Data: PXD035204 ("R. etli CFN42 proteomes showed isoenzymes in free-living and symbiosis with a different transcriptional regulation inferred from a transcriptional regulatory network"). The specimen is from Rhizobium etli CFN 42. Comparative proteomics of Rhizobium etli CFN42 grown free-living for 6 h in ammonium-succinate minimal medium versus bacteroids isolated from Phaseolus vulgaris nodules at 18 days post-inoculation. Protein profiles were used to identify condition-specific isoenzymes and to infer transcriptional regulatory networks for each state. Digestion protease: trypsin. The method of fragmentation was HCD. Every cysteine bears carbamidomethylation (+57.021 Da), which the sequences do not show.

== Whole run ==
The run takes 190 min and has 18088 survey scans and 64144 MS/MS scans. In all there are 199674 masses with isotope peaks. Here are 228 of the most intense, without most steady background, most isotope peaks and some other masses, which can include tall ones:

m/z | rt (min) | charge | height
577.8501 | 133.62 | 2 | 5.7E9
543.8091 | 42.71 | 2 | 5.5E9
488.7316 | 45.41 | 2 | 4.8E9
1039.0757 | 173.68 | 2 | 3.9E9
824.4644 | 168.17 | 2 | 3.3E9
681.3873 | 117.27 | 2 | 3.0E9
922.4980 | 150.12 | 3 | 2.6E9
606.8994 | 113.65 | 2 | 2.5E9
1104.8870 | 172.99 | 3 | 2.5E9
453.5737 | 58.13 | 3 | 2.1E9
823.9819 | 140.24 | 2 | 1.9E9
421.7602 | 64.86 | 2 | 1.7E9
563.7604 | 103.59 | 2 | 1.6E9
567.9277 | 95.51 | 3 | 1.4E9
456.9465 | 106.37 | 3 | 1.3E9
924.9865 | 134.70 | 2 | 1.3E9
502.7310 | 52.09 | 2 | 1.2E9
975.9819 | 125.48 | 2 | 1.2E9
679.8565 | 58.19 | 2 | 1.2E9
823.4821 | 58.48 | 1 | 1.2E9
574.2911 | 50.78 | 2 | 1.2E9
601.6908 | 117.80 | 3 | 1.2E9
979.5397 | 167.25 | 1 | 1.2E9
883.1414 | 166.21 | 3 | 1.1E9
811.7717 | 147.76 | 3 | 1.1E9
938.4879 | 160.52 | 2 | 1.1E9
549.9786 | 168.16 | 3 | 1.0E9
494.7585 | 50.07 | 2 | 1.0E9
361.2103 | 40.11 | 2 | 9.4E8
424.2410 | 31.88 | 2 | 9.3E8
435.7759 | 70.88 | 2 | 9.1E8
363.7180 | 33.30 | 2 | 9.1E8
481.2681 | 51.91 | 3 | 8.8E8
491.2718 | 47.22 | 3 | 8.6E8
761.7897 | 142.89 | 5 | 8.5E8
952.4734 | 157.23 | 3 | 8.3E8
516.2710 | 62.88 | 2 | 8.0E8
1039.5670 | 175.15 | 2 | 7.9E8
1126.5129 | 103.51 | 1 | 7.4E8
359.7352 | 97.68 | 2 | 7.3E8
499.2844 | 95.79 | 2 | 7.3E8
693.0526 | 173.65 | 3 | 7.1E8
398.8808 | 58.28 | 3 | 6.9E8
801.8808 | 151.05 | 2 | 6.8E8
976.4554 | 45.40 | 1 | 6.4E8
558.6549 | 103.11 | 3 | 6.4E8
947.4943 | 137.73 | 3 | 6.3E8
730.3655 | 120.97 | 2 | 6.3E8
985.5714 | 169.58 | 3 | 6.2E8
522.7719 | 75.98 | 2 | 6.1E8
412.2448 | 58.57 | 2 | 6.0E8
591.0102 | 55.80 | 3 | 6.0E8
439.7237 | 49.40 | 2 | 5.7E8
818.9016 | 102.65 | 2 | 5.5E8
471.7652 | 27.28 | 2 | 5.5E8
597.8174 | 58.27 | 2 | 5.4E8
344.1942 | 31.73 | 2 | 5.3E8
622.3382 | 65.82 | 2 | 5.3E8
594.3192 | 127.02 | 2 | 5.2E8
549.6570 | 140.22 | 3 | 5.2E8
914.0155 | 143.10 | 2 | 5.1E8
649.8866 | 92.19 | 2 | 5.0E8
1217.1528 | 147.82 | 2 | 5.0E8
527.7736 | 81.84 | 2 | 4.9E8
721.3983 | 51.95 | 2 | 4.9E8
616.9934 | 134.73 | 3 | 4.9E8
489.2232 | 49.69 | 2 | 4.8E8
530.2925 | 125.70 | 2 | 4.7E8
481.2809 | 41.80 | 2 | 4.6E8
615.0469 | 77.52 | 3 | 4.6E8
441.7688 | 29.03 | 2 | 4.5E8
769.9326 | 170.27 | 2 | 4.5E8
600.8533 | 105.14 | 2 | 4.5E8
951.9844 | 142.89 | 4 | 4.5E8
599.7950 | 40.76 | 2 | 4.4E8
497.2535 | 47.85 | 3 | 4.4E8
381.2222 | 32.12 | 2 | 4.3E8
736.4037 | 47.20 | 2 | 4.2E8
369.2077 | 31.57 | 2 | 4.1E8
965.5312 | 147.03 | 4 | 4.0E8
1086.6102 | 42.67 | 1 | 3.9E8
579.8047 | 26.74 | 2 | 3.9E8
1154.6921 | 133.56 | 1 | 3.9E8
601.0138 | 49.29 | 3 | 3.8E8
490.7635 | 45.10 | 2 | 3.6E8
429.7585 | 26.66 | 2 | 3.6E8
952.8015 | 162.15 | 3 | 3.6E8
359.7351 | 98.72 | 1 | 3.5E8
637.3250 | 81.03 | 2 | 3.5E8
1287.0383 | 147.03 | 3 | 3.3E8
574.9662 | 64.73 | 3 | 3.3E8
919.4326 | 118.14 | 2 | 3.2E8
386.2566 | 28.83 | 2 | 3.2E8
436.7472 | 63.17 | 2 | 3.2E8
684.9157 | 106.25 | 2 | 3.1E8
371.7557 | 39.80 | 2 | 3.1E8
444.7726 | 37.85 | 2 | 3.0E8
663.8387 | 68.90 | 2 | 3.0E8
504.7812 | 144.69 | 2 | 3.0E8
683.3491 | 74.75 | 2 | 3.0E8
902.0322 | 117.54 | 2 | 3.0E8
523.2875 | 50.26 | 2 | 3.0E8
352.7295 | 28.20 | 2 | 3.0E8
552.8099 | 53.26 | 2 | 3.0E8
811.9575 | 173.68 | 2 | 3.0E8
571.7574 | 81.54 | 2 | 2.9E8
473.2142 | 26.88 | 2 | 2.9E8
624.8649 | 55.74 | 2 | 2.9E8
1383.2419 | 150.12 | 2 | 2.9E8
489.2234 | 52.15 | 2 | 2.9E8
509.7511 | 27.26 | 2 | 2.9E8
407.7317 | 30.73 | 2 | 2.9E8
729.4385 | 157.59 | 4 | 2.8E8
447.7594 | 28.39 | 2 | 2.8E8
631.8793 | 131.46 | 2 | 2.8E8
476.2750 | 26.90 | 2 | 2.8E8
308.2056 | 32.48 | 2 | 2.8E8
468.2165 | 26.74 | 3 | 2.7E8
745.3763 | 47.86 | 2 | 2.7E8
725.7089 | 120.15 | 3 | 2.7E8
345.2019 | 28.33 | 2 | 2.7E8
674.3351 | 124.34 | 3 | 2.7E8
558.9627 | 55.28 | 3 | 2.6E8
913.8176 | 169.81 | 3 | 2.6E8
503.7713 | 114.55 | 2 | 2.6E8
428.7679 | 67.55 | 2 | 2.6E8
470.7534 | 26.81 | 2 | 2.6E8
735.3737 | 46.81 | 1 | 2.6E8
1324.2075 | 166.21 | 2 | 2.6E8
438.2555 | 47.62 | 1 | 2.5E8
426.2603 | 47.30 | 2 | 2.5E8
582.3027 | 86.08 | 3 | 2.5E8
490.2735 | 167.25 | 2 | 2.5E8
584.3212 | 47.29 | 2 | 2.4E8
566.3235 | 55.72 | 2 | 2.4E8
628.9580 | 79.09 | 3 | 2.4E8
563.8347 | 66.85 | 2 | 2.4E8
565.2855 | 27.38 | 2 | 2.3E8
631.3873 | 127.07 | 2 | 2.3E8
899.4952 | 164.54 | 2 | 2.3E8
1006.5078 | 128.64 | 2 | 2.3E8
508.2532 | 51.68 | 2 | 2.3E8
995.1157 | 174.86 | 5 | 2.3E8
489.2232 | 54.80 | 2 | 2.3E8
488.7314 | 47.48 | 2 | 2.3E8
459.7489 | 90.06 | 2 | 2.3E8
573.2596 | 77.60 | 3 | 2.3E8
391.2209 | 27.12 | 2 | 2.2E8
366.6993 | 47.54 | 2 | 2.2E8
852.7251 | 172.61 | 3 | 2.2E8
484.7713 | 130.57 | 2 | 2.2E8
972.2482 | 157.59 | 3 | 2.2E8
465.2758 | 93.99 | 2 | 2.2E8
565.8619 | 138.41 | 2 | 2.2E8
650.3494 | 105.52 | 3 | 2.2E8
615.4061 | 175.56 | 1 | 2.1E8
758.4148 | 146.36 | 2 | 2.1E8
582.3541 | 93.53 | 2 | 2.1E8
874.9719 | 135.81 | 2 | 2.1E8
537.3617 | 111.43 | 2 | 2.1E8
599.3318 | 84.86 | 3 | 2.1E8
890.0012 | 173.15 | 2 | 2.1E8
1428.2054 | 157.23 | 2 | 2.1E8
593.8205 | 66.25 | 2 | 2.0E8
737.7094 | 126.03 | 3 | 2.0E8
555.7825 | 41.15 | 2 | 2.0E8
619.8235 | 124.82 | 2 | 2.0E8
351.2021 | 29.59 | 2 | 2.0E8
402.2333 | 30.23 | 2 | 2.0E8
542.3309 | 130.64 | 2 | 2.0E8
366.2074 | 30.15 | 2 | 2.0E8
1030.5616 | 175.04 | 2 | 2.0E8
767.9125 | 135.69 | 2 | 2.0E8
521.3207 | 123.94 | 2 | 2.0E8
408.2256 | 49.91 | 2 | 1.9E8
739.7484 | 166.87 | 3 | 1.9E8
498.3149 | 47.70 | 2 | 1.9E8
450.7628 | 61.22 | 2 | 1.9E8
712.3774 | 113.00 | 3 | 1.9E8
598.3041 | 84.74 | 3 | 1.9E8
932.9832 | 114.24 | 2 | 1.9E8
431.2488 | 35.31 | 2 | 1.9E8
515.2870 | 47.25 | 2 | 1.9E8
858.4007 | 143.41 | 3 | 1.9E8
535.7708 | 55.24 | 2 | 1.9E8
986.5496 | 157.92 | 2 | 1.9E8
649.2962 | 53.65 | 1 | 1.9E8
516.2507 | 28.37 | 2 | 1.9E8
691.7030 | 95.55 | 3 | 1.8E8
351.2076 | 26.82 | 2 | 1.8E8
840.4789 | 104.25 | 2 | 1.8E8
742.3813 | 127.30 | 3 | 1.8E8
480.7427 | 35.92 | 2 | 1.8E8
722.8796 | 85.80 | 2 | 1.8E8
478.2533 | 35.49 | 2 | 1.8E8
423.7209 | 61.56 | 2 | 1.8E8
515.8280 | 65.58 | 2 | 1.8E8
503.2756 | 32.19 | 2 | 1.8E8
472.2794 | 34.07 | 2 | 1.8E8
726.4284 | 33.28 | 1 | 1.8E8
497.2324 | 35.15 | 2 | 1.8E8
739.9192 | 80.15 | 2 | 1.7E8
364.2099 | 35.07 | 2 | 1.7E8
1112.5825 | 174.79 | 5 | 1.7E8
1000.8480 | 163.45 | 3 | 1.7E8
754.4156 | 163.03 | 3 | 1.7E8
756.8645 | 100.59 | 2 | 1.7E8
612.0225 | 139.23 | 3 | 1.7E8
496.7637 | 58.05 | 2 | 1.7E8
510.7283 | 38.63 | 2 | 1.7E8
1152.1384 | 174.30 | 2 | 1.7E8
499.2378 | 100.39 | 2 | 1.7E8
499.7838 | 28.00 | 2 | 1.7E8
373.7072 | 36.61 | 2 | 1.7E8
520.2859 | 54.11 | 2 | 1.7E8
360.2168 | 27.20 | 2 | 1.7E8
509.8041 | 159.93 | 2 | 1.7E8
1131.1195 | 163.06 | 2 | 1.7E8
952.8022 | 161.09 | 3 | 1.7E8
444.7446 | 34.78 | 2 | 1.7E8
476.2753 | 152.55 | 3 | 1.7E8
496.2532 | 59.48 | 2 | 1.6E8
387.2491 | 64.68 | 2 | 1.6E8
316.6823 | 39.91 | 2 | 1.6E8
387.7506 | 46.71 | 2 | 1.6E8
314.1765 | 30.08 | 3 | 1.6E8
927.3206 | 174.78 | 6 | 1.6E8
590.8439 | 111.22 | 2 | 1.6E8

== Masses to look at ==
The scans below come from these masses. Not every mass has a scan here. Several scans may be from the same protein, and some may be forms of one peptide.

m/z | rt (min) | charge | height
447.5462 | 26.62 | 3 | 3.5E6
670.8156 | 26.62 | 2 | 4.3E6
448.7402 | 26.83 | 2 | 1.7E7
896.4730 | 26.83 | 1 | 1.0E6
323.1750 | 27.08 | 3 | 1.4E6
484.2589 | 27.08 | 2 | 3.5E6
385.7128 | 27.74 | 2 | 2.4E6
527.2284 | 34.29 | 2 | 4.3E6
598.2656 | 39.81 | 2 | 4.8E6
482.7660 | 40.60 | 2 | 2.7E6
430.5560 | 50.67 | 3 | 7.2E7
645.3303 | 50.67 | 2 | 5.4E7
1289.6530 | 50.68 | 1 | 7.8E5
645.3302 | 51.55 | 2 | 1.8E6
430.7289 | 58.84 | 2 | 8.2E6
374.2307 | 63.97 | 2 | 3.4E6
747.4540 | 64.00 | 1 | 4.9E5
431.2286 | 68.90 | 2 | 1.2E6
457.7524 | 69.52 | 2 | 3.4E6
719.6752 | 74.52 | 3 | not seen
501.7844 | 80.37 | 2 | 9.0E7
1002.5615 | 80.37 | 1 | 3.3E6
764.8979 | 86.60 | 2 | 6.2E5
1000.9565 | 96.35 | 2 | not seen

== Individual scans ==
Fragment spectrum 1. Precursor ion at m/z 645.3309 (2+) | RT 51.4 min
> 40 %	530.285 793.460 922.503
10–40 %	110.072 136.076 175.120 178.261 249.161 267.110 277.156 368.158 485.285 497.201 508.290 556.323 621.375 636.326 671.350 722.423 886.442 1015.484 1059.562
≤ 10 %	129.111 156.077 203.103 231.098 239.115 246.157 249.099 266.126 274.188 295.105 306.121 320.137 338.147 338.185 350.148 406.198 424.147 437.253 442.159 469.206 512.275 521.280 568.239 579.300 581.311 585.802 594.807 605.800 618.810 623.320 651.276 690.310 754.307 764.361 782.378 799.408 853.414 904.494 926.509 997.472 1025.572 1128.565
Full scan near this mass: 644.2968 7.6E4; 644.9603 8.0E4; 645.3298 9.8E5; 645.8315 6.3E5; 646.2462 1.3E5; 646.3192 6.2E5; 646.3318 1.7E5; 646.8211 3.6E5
Annotation: 175.12 = y1; 274.19 = y2; 437.25 = y3; 508.29 = y4; 621.38 = y5; 722.42 = y6; 793.46 = y7; 922.50 = y8; 1059.56 = y9; 530.29 = y9++; 594.81 = y10++; 231.10 = b2; 368.16 = b3; 497.20 = b4; 568.24 = b5; 782.38 = b7; 853.41 = b8; 904.49 = y8-H2O; 521.28 = y9-H2O++; 585.80 = y10-H2O++; 350.15 = b3-H2O; 651.28 = b6-H2O; 764.36 = b7-H2O; 203.10 = a2; 469.21 = a4; 636.33 = prec-H2O++; 239.12 = EH-CO internal; 249.10 = EH-H2O internal; 267.11 = EH internal; 320.14 = HEA-H2O internal; 338.15 = HEA internal; 110.07 = immonium H; 136.08 = immonium Y
Matches:
- TEHEATLAYVR: 0.99
Likely interfering peptide: YLESQDAPAAAR [z=2] - 246.16 = y2; 277.16 = b2; 406.20 = b3; 485.29 = y5; 556.32 = y6; 671.35 = y7; 799.41 = y8; 886.44 = y9; 1015.48 = y10; 1128.57 = y11

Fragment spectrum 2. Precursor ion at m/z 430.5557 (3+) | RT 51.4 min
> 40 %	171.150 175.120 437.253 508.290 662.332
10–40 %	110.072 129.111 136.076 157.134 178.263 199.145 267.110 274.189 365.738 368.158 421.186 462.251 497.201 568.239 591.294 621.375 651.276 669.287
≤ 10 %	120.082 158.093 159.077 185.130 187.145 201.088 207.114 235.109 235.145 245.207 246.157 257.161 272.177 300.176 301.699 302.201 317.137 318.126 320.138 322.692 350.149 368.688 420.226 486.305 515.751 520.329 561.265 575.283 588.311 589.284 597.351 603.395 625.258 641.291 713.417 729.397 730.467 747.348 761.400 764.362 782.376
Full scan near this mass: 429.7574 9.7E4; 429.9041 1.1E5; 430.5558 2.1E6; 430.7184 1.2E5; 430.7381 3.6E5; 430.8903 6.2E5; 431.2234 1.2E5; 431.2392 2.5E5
The same neutral mass as scan 1, at another charge and at about the same time. Recurring here: scan 1's b4, b5, b7, y1, y2, y3, y4 and y5.
Annotation: 175.12 = y1; 274.19 = y2; 437.25 = y3; 508.29 = y4; 621.38 = y5; 368.16 = b3; 497.20 = b4; 568.24 = b5; 669.29 = b6; 782.38 = b7; 158.09 = y1-NH3; 257.16 = y2-NH3; 420.23 = y3-NH3; 350.15 = b3-H2O; 651.28 = b6-H2O; 764.36 = b7-H2O; 641.29 = a6; 157.13 = LA-CO internal; 185.13 = LA internal; 201.09 = EA internal; 207.11 = AY-CO internal; 235.11 = AY internal; 267.11 = EH internal; 110.07 = immonium H; 136.08 = immonium Y
Matches:
- TEHEATLAYVR: 0.99

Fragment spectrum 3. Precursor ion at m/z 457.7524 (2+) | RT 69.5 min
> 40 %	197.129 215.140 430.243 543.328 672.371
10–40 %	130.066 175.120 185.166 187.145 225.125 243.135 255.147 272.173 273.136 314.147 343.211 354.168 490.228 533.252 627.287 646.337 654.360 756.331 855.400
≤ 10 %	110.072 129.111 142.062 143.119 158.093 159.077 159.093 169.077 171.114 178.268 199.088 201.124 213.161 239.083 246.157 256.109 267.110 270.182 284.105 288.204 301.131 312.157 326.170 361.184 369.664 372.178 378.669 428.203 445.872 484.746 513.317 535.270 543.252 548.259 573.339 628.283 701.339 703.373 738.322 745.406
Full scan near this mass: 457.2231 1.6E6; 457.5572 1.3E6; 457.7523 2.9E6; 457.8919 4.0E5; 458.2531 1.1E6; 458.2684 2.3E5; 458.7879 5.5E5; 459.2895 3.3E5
Annotation: 175.12 = y1; 272.17 = y2; 343.21 = y3; 430.24 = y4; 543.33 = y5; 672.37 = y6; 243.14 = b2; 372.18 = b3; 158.09 = y1-NH3; 255.15 = y2-NH3; 654.36 = y6-H2O; 225.13 = b2-H2O; 354.17 = b3-H2O; 215.14 = a2; 159.08 = SA internal; 201.12 = IS internal
Matches:
- ELEISAPR: 0.99

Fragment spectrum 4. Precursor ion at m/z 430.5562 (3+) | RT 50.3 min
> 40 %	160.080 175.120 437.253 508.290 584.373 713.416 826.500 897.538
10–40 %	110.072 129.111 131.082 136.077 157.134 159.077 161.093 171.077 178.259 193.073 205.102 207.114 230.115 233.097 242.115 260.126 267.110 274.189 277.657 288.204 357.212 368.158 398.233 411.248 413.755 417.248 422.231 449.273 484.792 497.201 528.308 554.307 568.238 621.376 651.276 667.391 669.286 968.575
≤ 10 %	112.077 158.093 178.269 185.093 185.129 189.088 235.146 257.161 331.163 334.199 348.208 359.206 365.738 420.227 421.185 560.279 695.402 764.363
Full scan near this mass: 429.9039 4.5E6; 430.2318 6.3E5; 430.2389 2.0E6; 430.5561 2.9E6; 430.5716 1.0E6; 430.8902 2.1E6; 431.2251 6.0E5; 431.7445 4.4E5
Same neutral mass as scan 1, at another charge. Recurring here: scan 1's b3, b4, b5, y1, y2, y3, y4 and y5.
Annotation: 175.12 = y1; 274.19 = y2; 437.25 = y3; 508.29 = y4; 621.38 = y5; 368.16 = b3; 497.20 = b4; 568.24 = b5; 669.29 = b6; 158.09 = y1-NH3; 257.16 = y2-NH3; 420.23 = y3-NH3; 651.28 = b6-H2O; 764.36 = b7-H2O; 357.21 = ATLA internal; 110.07 = immonium H; 136.08 = immonium Y
Matches:
- TEHEATLAYVR: 0.99

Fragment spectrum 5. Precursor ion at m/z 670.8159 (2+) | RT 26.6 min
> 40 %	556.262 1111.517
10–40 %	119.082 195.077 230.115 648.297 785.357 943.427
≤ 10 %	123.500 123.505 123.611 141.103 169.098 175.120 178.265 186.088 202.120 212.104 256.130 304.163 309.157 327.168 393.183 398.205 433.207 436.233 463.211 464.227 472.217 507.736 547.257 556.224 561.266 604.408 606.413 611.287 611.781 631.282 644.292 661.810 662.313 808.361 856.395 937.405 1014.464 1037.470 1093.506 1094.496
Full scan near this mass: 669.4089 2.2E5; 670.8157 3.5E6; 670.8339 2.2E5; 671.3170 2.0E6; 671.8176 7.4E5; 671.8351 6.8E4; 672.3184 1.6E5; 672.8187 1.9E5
Annotation: 175.12 = y1; 304.16 = y2; 433.21 = y3; 561.27 = y4; 648.30 = y5; 785.36 = y6; 393.18 = y6++; 856.40 = y7; 943.43 = y8; 472.22 = y8++; 1014.46 = y9; 507.74 = y9++; 1111.52 = y10; 230.12 = b2; 327.17 = b3; 398.21 = b4; 1037.47 = b10; 463.21 = y8-H2O++; 1093.51 = y10-H2O; 1094.50 = y10-NH3; 547.26 = y10-H2O++; 611.29 = y11-H2O++; 611.78 = y11-NH3++; 212.10 = b2-H2O; 309.16 = b3-H2O; 202.12 = a2; 661.81 = prec-H2O++; 141.10 = PA-CO internal; 169.10 = PA internal; 256.13 = PAS internal; 464.23 = PASAH internal; 662.31 = prec-H2O++ iso1
Matches:
- TQPASAHSQEER: 0.99

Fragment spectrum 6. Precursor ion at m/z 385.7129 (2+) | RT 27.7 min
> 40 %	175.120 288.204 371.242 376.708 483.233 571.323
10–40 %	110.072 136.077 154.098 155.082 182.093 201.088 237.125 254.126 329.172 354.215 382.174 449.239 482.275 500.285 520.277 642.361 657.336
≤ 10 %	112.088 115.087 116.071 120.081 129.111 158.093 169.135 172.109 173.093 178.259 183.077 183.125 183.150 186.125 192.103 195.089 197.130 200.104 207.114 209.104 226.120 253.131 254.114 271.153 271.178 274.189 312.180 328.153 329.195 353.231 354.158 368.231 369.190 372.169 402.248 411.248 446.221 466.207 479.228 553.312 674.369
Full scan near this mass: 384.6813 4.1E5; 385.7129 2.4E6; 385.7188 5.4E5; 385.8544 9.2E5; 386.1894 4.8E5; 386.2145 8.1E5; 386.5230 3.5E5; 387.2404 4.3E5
Annotation: 175.12 = y1; 274.19 = y2; 371.24 = y3; 500.29 = y4; 571.32 = y5; 642.36 = y6; 200.10 = b2; 158.09 = y1-NH3; 353.23 = y3-H2O; 354.22 = y3-NH3; 482.28 = y4-H2O; 553.31 = y5-H2O; 182.09 = b2-H2O; 183.08 = b2-NH3; 253.13 = b3-H2O; 254.11 = b3-NH3; 382.17 = b4-H2O; 479.23 = b5-H2O; 172.11 = a2; 376.71 = prec-H2O++; 169.14 = PV-CO internal; 173.09 = AE-CO internal; 197.13 = PV internal; 201.09 = AE internal; 112.09 = immonium R-NH3
Matches:
- QAAEPVR: 0.99

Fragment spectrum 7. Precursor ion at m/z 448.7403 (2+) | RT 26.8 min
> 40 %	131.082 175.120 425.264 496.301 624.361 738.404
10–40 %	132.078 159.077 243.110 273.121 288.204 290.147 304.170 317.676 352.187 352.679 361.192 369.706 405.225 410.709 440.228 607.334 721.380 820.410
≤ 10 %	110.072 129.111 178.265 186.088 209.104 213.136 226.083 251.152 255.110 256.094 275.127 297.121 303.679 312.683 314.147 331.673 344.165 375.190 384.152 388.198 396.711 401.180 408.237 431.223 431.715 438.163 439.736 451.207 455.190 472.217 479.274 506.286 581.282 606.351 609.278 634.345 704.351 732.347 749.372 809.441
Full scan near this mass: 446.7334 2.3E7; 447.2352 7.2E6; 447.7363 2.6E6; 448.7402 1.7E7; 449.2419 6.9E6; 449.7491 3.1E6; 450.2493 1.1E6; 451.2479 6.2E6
Annotation: 175.12 = y1; 288.20 = y2; 425.26 = y3; 496.30 = y4; 624.36 = y5; 312.68 = y5++; 738.40 = y6; 369.71 = y6++; 809.44 = y7; 405.23 = y7++; 159.08 = b2; 273.12 = b3; 401.18 = b4; 472.22 = b5; 609.28 = b6; 408.24 = y3-NH3; 479.27 = y4-NH3; 607.33 = y5-NH3; 304.17 = y5-NH3++; 721.38 = y6-NH3; 361.19 = y6-NH3++; 396.71 = y7-NH3++; 255.11 = b3-H2O; 256.09 = b3-NH3; 384.15 = b4-NH3; 455.19 = b5-NH3; 704.35 = b7-H2O; 352.68 = b7-H2O++; 131.08 = a2; 581.28 = a6; 439.74 = prec-H2O++; 440.23 = prec-NH3++; 186.09 = AN internal; 209.10 = AH internal; 243.11 = NQ internal; 251.15 = HL internal; 314.15 = ANQ internal; 451.21 = NQAH internal; 110.07 = immonium H
Matches:
- SANQAHLR: 0.99

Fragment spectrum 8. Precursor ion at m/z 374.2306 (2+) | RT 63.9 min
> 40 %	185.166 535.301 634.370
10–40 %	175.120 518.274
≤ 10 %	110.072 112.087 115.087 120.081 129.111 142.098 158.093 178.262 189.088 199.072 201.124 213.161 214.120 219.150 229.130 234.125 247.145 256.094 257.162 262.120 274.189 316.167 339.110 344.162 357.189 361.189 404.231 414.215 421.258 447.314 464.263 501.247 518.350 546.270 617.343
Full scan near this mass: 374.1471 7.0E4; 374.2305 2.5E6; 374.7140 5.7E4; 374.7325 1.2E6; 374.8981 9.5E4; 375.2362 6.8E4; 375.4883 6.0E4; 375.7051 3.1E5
Annotation: 175.12 = y1; 464.26 = y4; 535.30 = y5; 634.37 = y6; 213.16 = b2; 158.09 = y1-NH3; 229.13 = y2-NH3; 518.27 = y5-NH3; 617.34 = y6-NH3; 185.17 = a2; 361.19 = AFAA internal; 112.09 = immonium R-NH3; 120.08 = immonium F
Matches:
- LVAFAAR: 0.95

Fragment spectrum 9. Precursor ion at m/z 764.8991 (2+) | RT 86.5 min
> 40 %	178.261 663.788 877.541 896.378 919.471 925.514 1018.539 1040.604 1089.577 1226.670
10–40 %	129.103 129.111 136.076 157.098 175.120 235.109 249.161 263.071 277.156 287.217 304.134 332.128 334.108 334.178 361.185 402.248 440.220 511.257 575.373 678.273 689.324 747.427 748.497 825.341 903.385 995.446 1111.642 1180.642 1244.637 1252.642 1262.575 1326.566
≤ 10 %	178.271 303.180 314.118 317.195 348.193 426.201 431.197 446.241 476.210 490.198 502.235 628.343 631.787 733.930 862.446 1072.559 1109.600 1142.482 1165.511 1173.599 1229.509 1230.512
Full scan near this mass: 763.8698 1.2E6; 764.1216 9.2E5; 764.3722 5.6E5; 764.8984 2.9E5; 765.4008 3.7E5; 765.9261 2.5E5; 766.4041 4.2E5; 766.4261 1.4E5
Annotation: none made
Matches: unknown

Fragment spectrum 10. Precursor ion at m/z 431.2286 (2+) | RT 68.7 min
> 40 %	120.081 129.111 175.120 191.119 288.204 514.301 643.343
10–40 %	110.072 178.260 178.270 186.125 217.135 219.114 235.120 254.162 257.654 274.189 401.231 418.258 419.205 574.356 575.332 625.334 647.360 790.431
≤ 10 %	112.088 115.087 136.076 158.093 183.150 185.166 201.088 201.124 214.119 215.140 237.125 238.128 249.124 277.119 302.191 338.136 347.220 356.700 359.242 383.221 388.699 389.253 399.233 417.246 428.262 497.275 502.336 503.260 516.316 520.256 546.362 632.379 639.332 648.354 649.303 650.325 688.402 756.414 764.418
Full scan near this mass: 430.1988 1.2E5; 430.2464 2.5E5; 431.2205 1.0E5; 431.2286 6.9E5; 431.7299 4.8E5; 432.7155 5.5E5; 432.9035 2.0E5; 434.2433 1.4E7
Annotation: 175.12 = y1; 288.20 = y2; 389.25 = y3; 502.34 = y4; 688.40 = y6; 158.09 = y1-NH3; 112.09 = immonium R-NH3
Matches:
- DGGEITLR selected as M+1: 0.80

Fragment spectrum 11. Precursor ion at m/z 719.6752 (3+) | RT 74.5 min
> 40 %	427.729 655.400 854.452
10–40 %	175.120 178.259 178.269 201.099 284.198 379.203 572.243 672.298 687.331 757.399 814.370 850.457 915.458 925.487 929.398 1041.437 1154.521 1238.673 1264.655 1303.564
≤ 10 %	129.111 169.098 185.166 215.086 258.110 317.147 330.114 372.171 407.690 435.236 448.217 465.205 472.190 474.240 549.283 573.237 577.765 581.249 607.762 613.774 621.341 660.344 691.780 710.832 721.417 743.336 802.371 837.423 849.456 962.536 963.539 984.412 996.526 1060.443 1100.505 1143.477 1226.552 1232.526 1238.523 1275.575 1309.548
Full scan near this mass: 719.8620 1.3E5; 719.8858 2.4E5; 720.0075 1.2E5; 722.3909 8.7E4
Annotation: 175.12 = y1; 660.34 = y6; 757.40 = y7; 379.20 = y7++; 854.45 = y8; 427.73 = y8++; 925.49 = y9; 996.53 = y10; 672.30 = b6; 743.34 = b7; 372.17 = b7++; 814.37 = b8; 407.69 = b8++; 929.40 = b9; 465.21 = b9++; 1060.44 = b10; 581.25 = b11++; 1232.53 = b12; 1303.56 = b13; 837.42 = y8-NH3; 1143.48 = b11-H2O; 572.24 = b11-H2O++; 607.76 = b12-H2O++; 1275.58 = a13; 169.10 = AP internal; 258.11 = AAD internal
Matches:
- RDDDAVAADMTAAPPAASQQR: 0.99

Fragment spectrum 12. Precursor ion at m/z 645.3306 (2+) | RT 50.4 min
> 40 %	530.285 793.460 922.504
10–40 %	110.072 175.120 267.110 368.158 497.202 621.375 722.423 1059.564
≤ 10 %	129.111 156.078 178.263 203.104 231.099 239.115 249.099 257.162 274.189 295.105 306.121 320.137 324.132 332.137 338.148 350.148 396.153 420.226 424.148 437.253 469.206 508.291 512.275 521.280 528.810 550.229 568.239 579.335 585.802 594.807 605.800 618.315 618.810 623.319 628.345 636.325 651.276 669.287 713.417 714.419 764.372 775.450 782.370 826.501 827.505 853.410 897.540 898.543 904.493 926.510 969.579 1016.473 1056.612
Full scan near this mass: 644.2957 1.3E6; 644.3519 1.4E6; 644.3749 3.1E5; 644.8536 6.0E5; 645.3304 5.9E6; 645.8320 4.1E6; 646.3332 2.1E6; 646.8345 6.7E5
Same neutral mass as scan 4, at another charge and at about the same time. Recurring here: that scan's b4, b5, b6, y1, y2, y3, y4 and y5.
Annotation: 175.12 = y1; 274.19 = y2; 437.25 = y3; 508.29 = y4; 621.38 = y5; 722.42 = y6; 793.46 = y7; 922.50 = y8; 1059.56 = y9; 530.29 = y9++; 594.81 = y10++; 231.10 = b2; 368.16 = b3; 497.20 = b4; 568.24 = b5; 669.29 = b6; 782.37 = b7; 853.41 = b8; 1016.47 = b9; 257.16 = y2-NH3; 420.23 = y3-NH3; 775.45 = y7-H2O; 904.49 = y8-H2O; 521.28 = y9-H2O++; 585.80 = y10-H2O++; 350.15 = b3-H2O; 550.23 = b5-H2O; 651.28 = b6-H2O; 203.10 = a2; 469.21 = a4; 636.33 = prec-H2O++; 239.12 = EH-CO internal; 249.10 = EH-H2O internal; 267.11 = EH internal; 320.14 = HEA-H2O internal; 338.15 = HEA internal; 396.15 = EHE internal; 110.07 = immonium H
Matches:
- TEHEATLAYVR: 0.99

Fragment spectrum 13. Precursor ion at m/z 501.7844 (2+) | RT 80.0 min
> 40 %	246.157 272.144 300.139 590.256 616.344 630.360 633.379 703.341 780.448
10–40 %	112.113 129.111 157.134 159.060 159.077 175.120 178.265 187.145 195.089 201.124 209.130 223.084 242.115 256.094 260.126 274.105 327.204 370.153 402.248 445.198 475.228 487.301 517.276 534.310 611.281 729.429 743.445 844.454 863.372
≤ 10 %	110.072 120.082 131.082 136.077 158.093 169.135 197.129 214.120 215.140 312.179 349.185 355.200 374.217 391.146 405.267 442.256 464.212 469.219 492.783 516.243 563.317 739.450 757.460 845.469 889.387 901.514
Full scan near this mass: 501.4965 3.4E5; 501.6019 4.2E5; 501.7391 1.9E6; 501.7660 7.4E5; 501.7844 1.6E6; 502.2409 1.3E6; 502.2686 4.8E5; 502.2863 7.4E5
Annotation: 175.12 = y1; 402.25 = y3; 517.28 = y4; 630.36 = y5; 743.45 = y6; 901.51 = y8; 159.08 = b2; 260.13 = b3; 158.09 = y1-NH3; 442.26 = y8-H2O++; 242.12 = b3-H2O; 355.20 = b4-H2O; 131.08 = a2; 492.78 = prec-H2O++
Matches:
- TGTIIDNIR: 0.99

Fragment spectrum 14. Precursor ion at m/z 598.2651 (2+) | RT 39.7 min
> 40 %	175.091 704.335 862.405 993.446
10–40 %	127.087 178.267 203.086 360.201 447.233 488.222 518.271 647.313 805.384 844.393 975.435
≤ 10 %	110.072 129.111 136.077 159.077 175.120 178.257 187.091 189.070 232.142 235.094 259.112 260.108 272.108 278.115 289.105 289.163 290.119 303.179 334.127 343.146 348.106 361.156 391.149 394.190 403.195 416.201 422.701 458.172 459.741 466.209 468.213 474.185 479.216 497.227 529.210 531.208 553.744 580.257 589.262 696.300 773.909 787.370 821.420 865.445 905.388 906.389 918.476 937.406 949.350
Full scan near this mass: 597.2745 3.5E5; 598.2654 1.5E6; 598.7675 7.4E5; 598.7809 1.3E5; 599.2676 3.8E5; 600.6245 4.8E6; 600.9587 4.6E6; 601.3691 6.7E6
Annotation: 175.12 = y1; 232.14 = y2; 303.18 = y3; 360.20 = y4; 447.23 = y5; 518.27 = y6; 647.31 = y7; 704.34 = y8; 805.38 = y9; 403.20 = y9++; 862.41 = y10; 993.45 = y11; 497.23 = y11++; 203.09 = b2; 334.13 = b3; 391.15 = b4; 787.37 = y9-H2O; 394.19 = y9-H2O++; 844.39 = y10-H2O; 422.70 = y10-H2O++; 975.44 = y11-H2O; 488.22 = y11-H2O++; 553.74 = y12-H2O++; 474.19 = b5-H2O; 531.21 = b6-H2O; 175.09 = a2; 589.26 = prec-H2O++; 159.08 = GT internal; 189.07 = MG internal; 272.11 = MGT-H2O internal; 290.12 = MGT internal
Matches:
- AMMGTGEASGAGR: 0.99

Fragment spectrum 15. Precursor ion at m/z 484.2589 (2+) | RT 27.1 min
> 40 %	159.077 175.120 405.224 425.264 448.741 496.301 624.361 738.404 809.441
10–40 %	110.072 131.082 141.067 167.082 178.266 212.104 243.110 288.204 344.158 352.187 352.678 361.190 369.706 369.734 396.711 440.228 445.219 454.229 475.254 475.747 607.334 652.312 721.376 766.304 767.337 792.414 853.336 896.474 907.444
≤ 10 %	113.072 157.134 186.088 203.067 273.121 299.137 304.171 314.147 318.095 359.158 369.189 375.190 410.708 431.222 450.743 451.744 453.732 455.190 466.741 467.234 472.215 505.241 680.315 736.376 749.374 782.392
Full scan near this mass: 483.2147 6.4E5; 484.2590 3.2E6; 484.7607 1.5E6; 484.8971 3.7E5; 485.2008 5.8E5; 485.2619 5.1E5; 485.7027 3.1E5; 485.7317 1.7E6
Compared with scan 7, the neutral mass is about 71.04 Da heavier. Recurring here: that scan's y2, y3, y4, y5, y6, y6++, y7 and y7++. Shifted by that mass: scan 7's b3 to 344.16 (b4 here), b4 to 472.22 (b5 here), b6 to 680.32 (b7 here).
Annotation: 175.12 = y1; 288.20 = y2; 425.26 = y3; 496.30 = y4; 624.36 = y5; 738.40 = y6; 369.71 = y6++; 809.44 = y7; 405.22 = y7++; 896.47 = y8; 448.74 = y8++; 159.08 = b2; 344.16 = b4; 472.22 = b5; 680.32 = b7; 607.33 = y5-NH3; 304.17 = y5-NH3++; 721.38 = y6-NH3; 361.19 = y6-NH3++; 792.41 = y7-NH3; 396.71 = y7-NH3++; 440.23 = y8-NH3++; 141.07 = b2-H2O; 212.10 = b3-H2O; 455.19 = b5-NH3; 131.08 = a2; 475.25 = prec-H2O++; 475.75 = prec-NH3++; 186.09 = AN internal; 243.11 = NQ internal; 273.12 = SAN internal; 314.15 = ANQ internal; 110.07 = immonium H
Matches:
- ASANQAHLR: 0.99

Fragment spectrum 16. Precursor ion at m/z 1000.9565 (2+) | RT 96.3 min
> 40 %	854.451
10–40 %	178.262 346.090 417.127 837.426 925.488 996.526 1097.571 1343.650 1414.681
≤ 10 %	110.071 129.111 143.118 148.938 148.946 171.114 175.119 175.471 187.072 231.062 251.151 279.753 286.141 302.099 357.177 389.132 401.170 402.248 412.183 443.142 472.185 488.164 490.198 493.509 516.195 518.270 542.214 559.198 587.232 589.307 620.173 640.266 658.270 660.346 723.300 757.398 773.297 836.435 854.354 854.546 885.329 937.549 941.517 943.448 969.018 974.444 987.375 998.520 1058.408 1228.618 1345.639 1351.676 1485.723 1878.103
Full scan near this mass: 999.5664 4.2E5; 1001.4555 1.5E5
Against scan 11, this peptide measures about 156.11 Da lighter. Shared peaks include that scan's y1, y6, y7, y8, y9 and y10. Shifted by that mass: that scan's b6 to 516.20 (b5 here), b7 to 587.23 (b6 here), b8 to 658.27 (b7 here), b9 to 773.30 (b8 here).
Annotation: 175.12 = y1; 518.27 = y4; 589.31 = y5; 660.35 = y6; 757.40 = y7; 854.45 = y8; 925.49 = y9; 996.53 = y10; 1097.57 = y11; 1228.62 = y12; 1343.65 = y13; 1414.68 = y14; 1485.72 = y15; 943.45 = y19++; 231.06 = b2; 346.09 = b3; 417.13 = b4; 516.20 = b5; 587.23 = b6; 658.27 = b7; 773.30 = b8; 836.44 = y8-H2O; 837.43 = y8-NH3; 640.27 = b7-H2O; 987.38 = b10-H2O; 1058.41 = b11-H2O; 389.13 = a4; 143.12 = AV-CO internal; 171.11 = AV internal; 187.07 = DA internal; 286.14 = DAV internal; 302.10 = DDA internal; 357.18 = DAVA internal; 401.17 = DDAV internal
Matches:
- DDDAVAADMTAAPPAASQQR: 0.99

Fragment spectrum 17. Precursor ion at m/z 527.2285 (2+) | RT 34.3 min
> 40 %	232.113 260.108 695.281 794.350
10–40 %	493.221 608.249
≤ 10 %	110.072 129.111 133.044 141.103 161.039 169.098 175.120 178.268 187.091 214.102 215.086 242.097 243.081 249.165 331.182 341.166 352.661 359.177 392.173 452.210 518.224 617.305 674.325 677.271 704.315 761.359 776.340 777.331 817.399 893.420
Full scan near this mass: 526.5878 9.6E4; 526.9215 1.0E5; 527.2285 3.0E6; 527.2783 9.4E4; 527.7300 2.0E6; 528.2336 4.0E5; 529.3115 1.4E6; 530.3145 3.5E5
Annotation: 175.12 = y1; 392.17 = y3; 493.22 = y4; 608.25 = y5; 695.28 = y6; 794.35 = y7; 893.42 = y8; 260.11 = b2; 359.18 = b3; 677.27 = y6-H2O; 776.34 = y7-H2O; 242.10 = b2-H2O; 341.17 = b3-H2O; 133.04 = a1; 232.11 = a2; 331.18 = a3; 518.22 = prec-H2O++
Matches:
- CVVSDTGCR: 0.99

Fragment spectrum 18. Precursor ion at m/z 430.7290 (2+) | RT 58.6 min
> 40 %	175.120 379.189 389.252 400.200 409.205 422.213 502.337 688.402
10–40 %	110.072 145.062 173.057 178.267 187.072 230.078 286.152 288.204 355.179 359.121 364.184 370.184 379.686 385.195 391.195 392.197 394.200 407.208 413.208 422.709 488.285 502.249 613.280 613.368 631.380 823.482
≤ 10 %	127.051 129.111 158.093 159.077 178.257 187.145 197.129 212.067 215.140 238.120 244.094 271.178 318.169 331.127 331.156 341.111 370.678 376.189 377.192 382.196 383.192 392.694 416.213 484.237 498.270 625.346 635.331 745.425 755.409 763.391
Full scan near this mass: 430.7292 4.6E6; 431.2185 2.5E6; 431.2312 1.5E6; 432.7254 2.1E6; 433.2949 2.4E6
Annotation: 175.12 = y1; 288.20 = y2; 389.25 = y3; 502.34 = y4; 631.38 = y5; 688.40 = y6; 745.43 = y7; 173.06 = b2; 230.08 = b3; 359.12 = b4; 158.09 = y1-NH3; 271.18 = y2-NH3; 613.37 = y5-H2O; 212.07 = b3-H2O; 341.11 = b4-H2O; 145.06 = a2; 331.13 = a4; 422.21 = prec-NH3++; 159.08 = GE-CO internal; 187.07 = GE internal; 187.15 = IT-CO internal; 197.13 = IT-H2O internal; 215.14 = IT internal; 244.09 = GGE internal
Matches:
- DGGEITLR: 0.99

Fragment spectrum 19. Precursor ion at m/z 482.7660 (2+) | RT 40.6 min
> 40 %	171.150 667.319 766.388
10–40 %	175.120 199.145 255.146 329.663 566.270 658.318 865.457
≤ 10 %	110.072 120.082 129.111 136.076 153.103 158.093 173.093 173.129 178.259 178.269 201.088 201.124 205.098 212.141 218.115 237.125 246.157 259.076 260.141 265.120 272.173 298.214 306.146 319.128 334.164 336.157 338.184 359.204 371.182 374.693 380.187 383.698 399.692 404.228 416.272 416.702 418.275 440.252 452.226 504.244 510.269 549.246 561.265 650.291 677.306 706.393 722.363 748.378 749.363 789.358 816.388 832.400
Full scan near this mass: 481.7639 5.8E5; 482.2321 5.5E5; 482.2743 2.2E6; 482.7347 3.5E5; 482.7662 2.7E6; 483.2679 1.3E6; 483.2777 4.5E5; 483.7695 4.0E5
Annotation: 175.12 = y1; 338.18 = y2; 452.23 = y3; 566.27 = y4; 667.32 = y5; 334.16 = y5++; 766.39 = y6; 383.70 = y6++; 865.46 = y7; 199.15 = b2; 298.21 = b3; 158.09 = y1-NH3; 549.25 = y4-NH3; 650.29 = y5-NH3; 748.38 = y6-H2O; 749.36 = y6-NH3; 374.69 = y6-H2O++; 171.15 = a2; 173.13 = VT-CO internal; 201.12 = VT internal; 136.08 = immonium Y
Matches:
- VVVTNNYR: 0.99

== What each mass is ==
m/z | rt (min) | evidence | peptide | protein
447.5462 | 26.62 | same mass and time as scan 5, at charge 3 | TQPASAHSQEER | ftsZ
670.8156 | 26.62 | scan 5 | TQPASAHSQEER | ftsZ
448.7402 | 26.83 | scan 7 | SANQAHLR | cpdB
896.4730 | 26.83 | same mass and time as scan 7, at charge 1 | SANQAHLR | cpdB
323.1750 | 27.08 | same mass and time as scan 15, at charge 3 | ASANQAHLR | cpdB
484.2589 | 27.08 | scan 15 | ASANQAHLR | cpdB
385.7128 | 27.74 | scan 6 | QAAEPVR | ftsZ
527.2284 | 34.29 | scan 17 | CVVSDTGCR | histidine kinase (Q2KD32)
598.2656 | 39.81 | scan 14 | AMMGTGEASGAGR | ftsZ
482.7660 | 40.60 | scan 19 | VVVTNNYR | cpdB
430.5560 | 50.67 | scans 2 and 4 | TEHEATLAYVR | cpdB
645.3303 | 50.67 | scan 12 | TEHEATLAYVR | cpdB
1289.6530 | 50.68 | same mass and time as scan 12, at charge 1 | TEHEATLAYVR | cpdB
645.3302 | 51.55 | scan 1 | TEHEATLAYVR | cpdB
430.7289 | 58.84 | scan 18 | DGGEITLR | histidine kinase (Q2KD32)
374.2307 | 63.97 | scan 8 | LVAFAAR | histidine kinase (Q2KD32)
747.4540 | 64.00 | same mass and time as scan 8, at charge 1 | LVAFAAR | histidine kinase (Q2KD32)
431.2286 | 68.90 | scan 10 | DGGEITLR selected as M+1 (uncertain) | histidine kinase (Q2KD32), if the peptide is right
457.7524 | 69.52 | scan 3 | ELEISAPR | ftsZ
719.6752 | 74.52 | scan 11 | RDDDAVAADMTAAPPAASQQR | ftsZ
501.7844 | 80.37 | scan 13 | TGTIIDNIR | cpdB
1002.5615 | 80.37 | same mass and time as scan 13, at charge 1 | TGTIIDNIR | cpdB
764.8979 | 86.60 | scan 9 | unknown | -
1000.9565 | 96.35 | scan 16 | DDDAVAADMTAAPPAASQQR | ftsZ

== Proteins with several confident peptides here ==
- Scans 1, 2, 4, 7, 12, 13, 15 and 19: 5 peptides of 2`,3`-cyclic-nucleotide 2`-phosphodiesterase protein (cpdB, Q2K9C5). These scans cover residues 35-43, 73-81, 372-382 and 563-570 of its 662 residues.
- Scans 3, 5, 6, 11, 14 and 16: 6 peptides of Cell division protein FtsZ (ftsZ, Q2K6C8). These scans cover residues 195-207, 347-354, 425-431, 450-461 and 477-497 of its 544 residues.
- Scans 8, 17 and 18: 3 peptides of histidine kinase (RHE_CH00432, Q2KD32). These scans cover residues 132-138 and 279-295 of its 356 residues. Scan 10 may belong here too.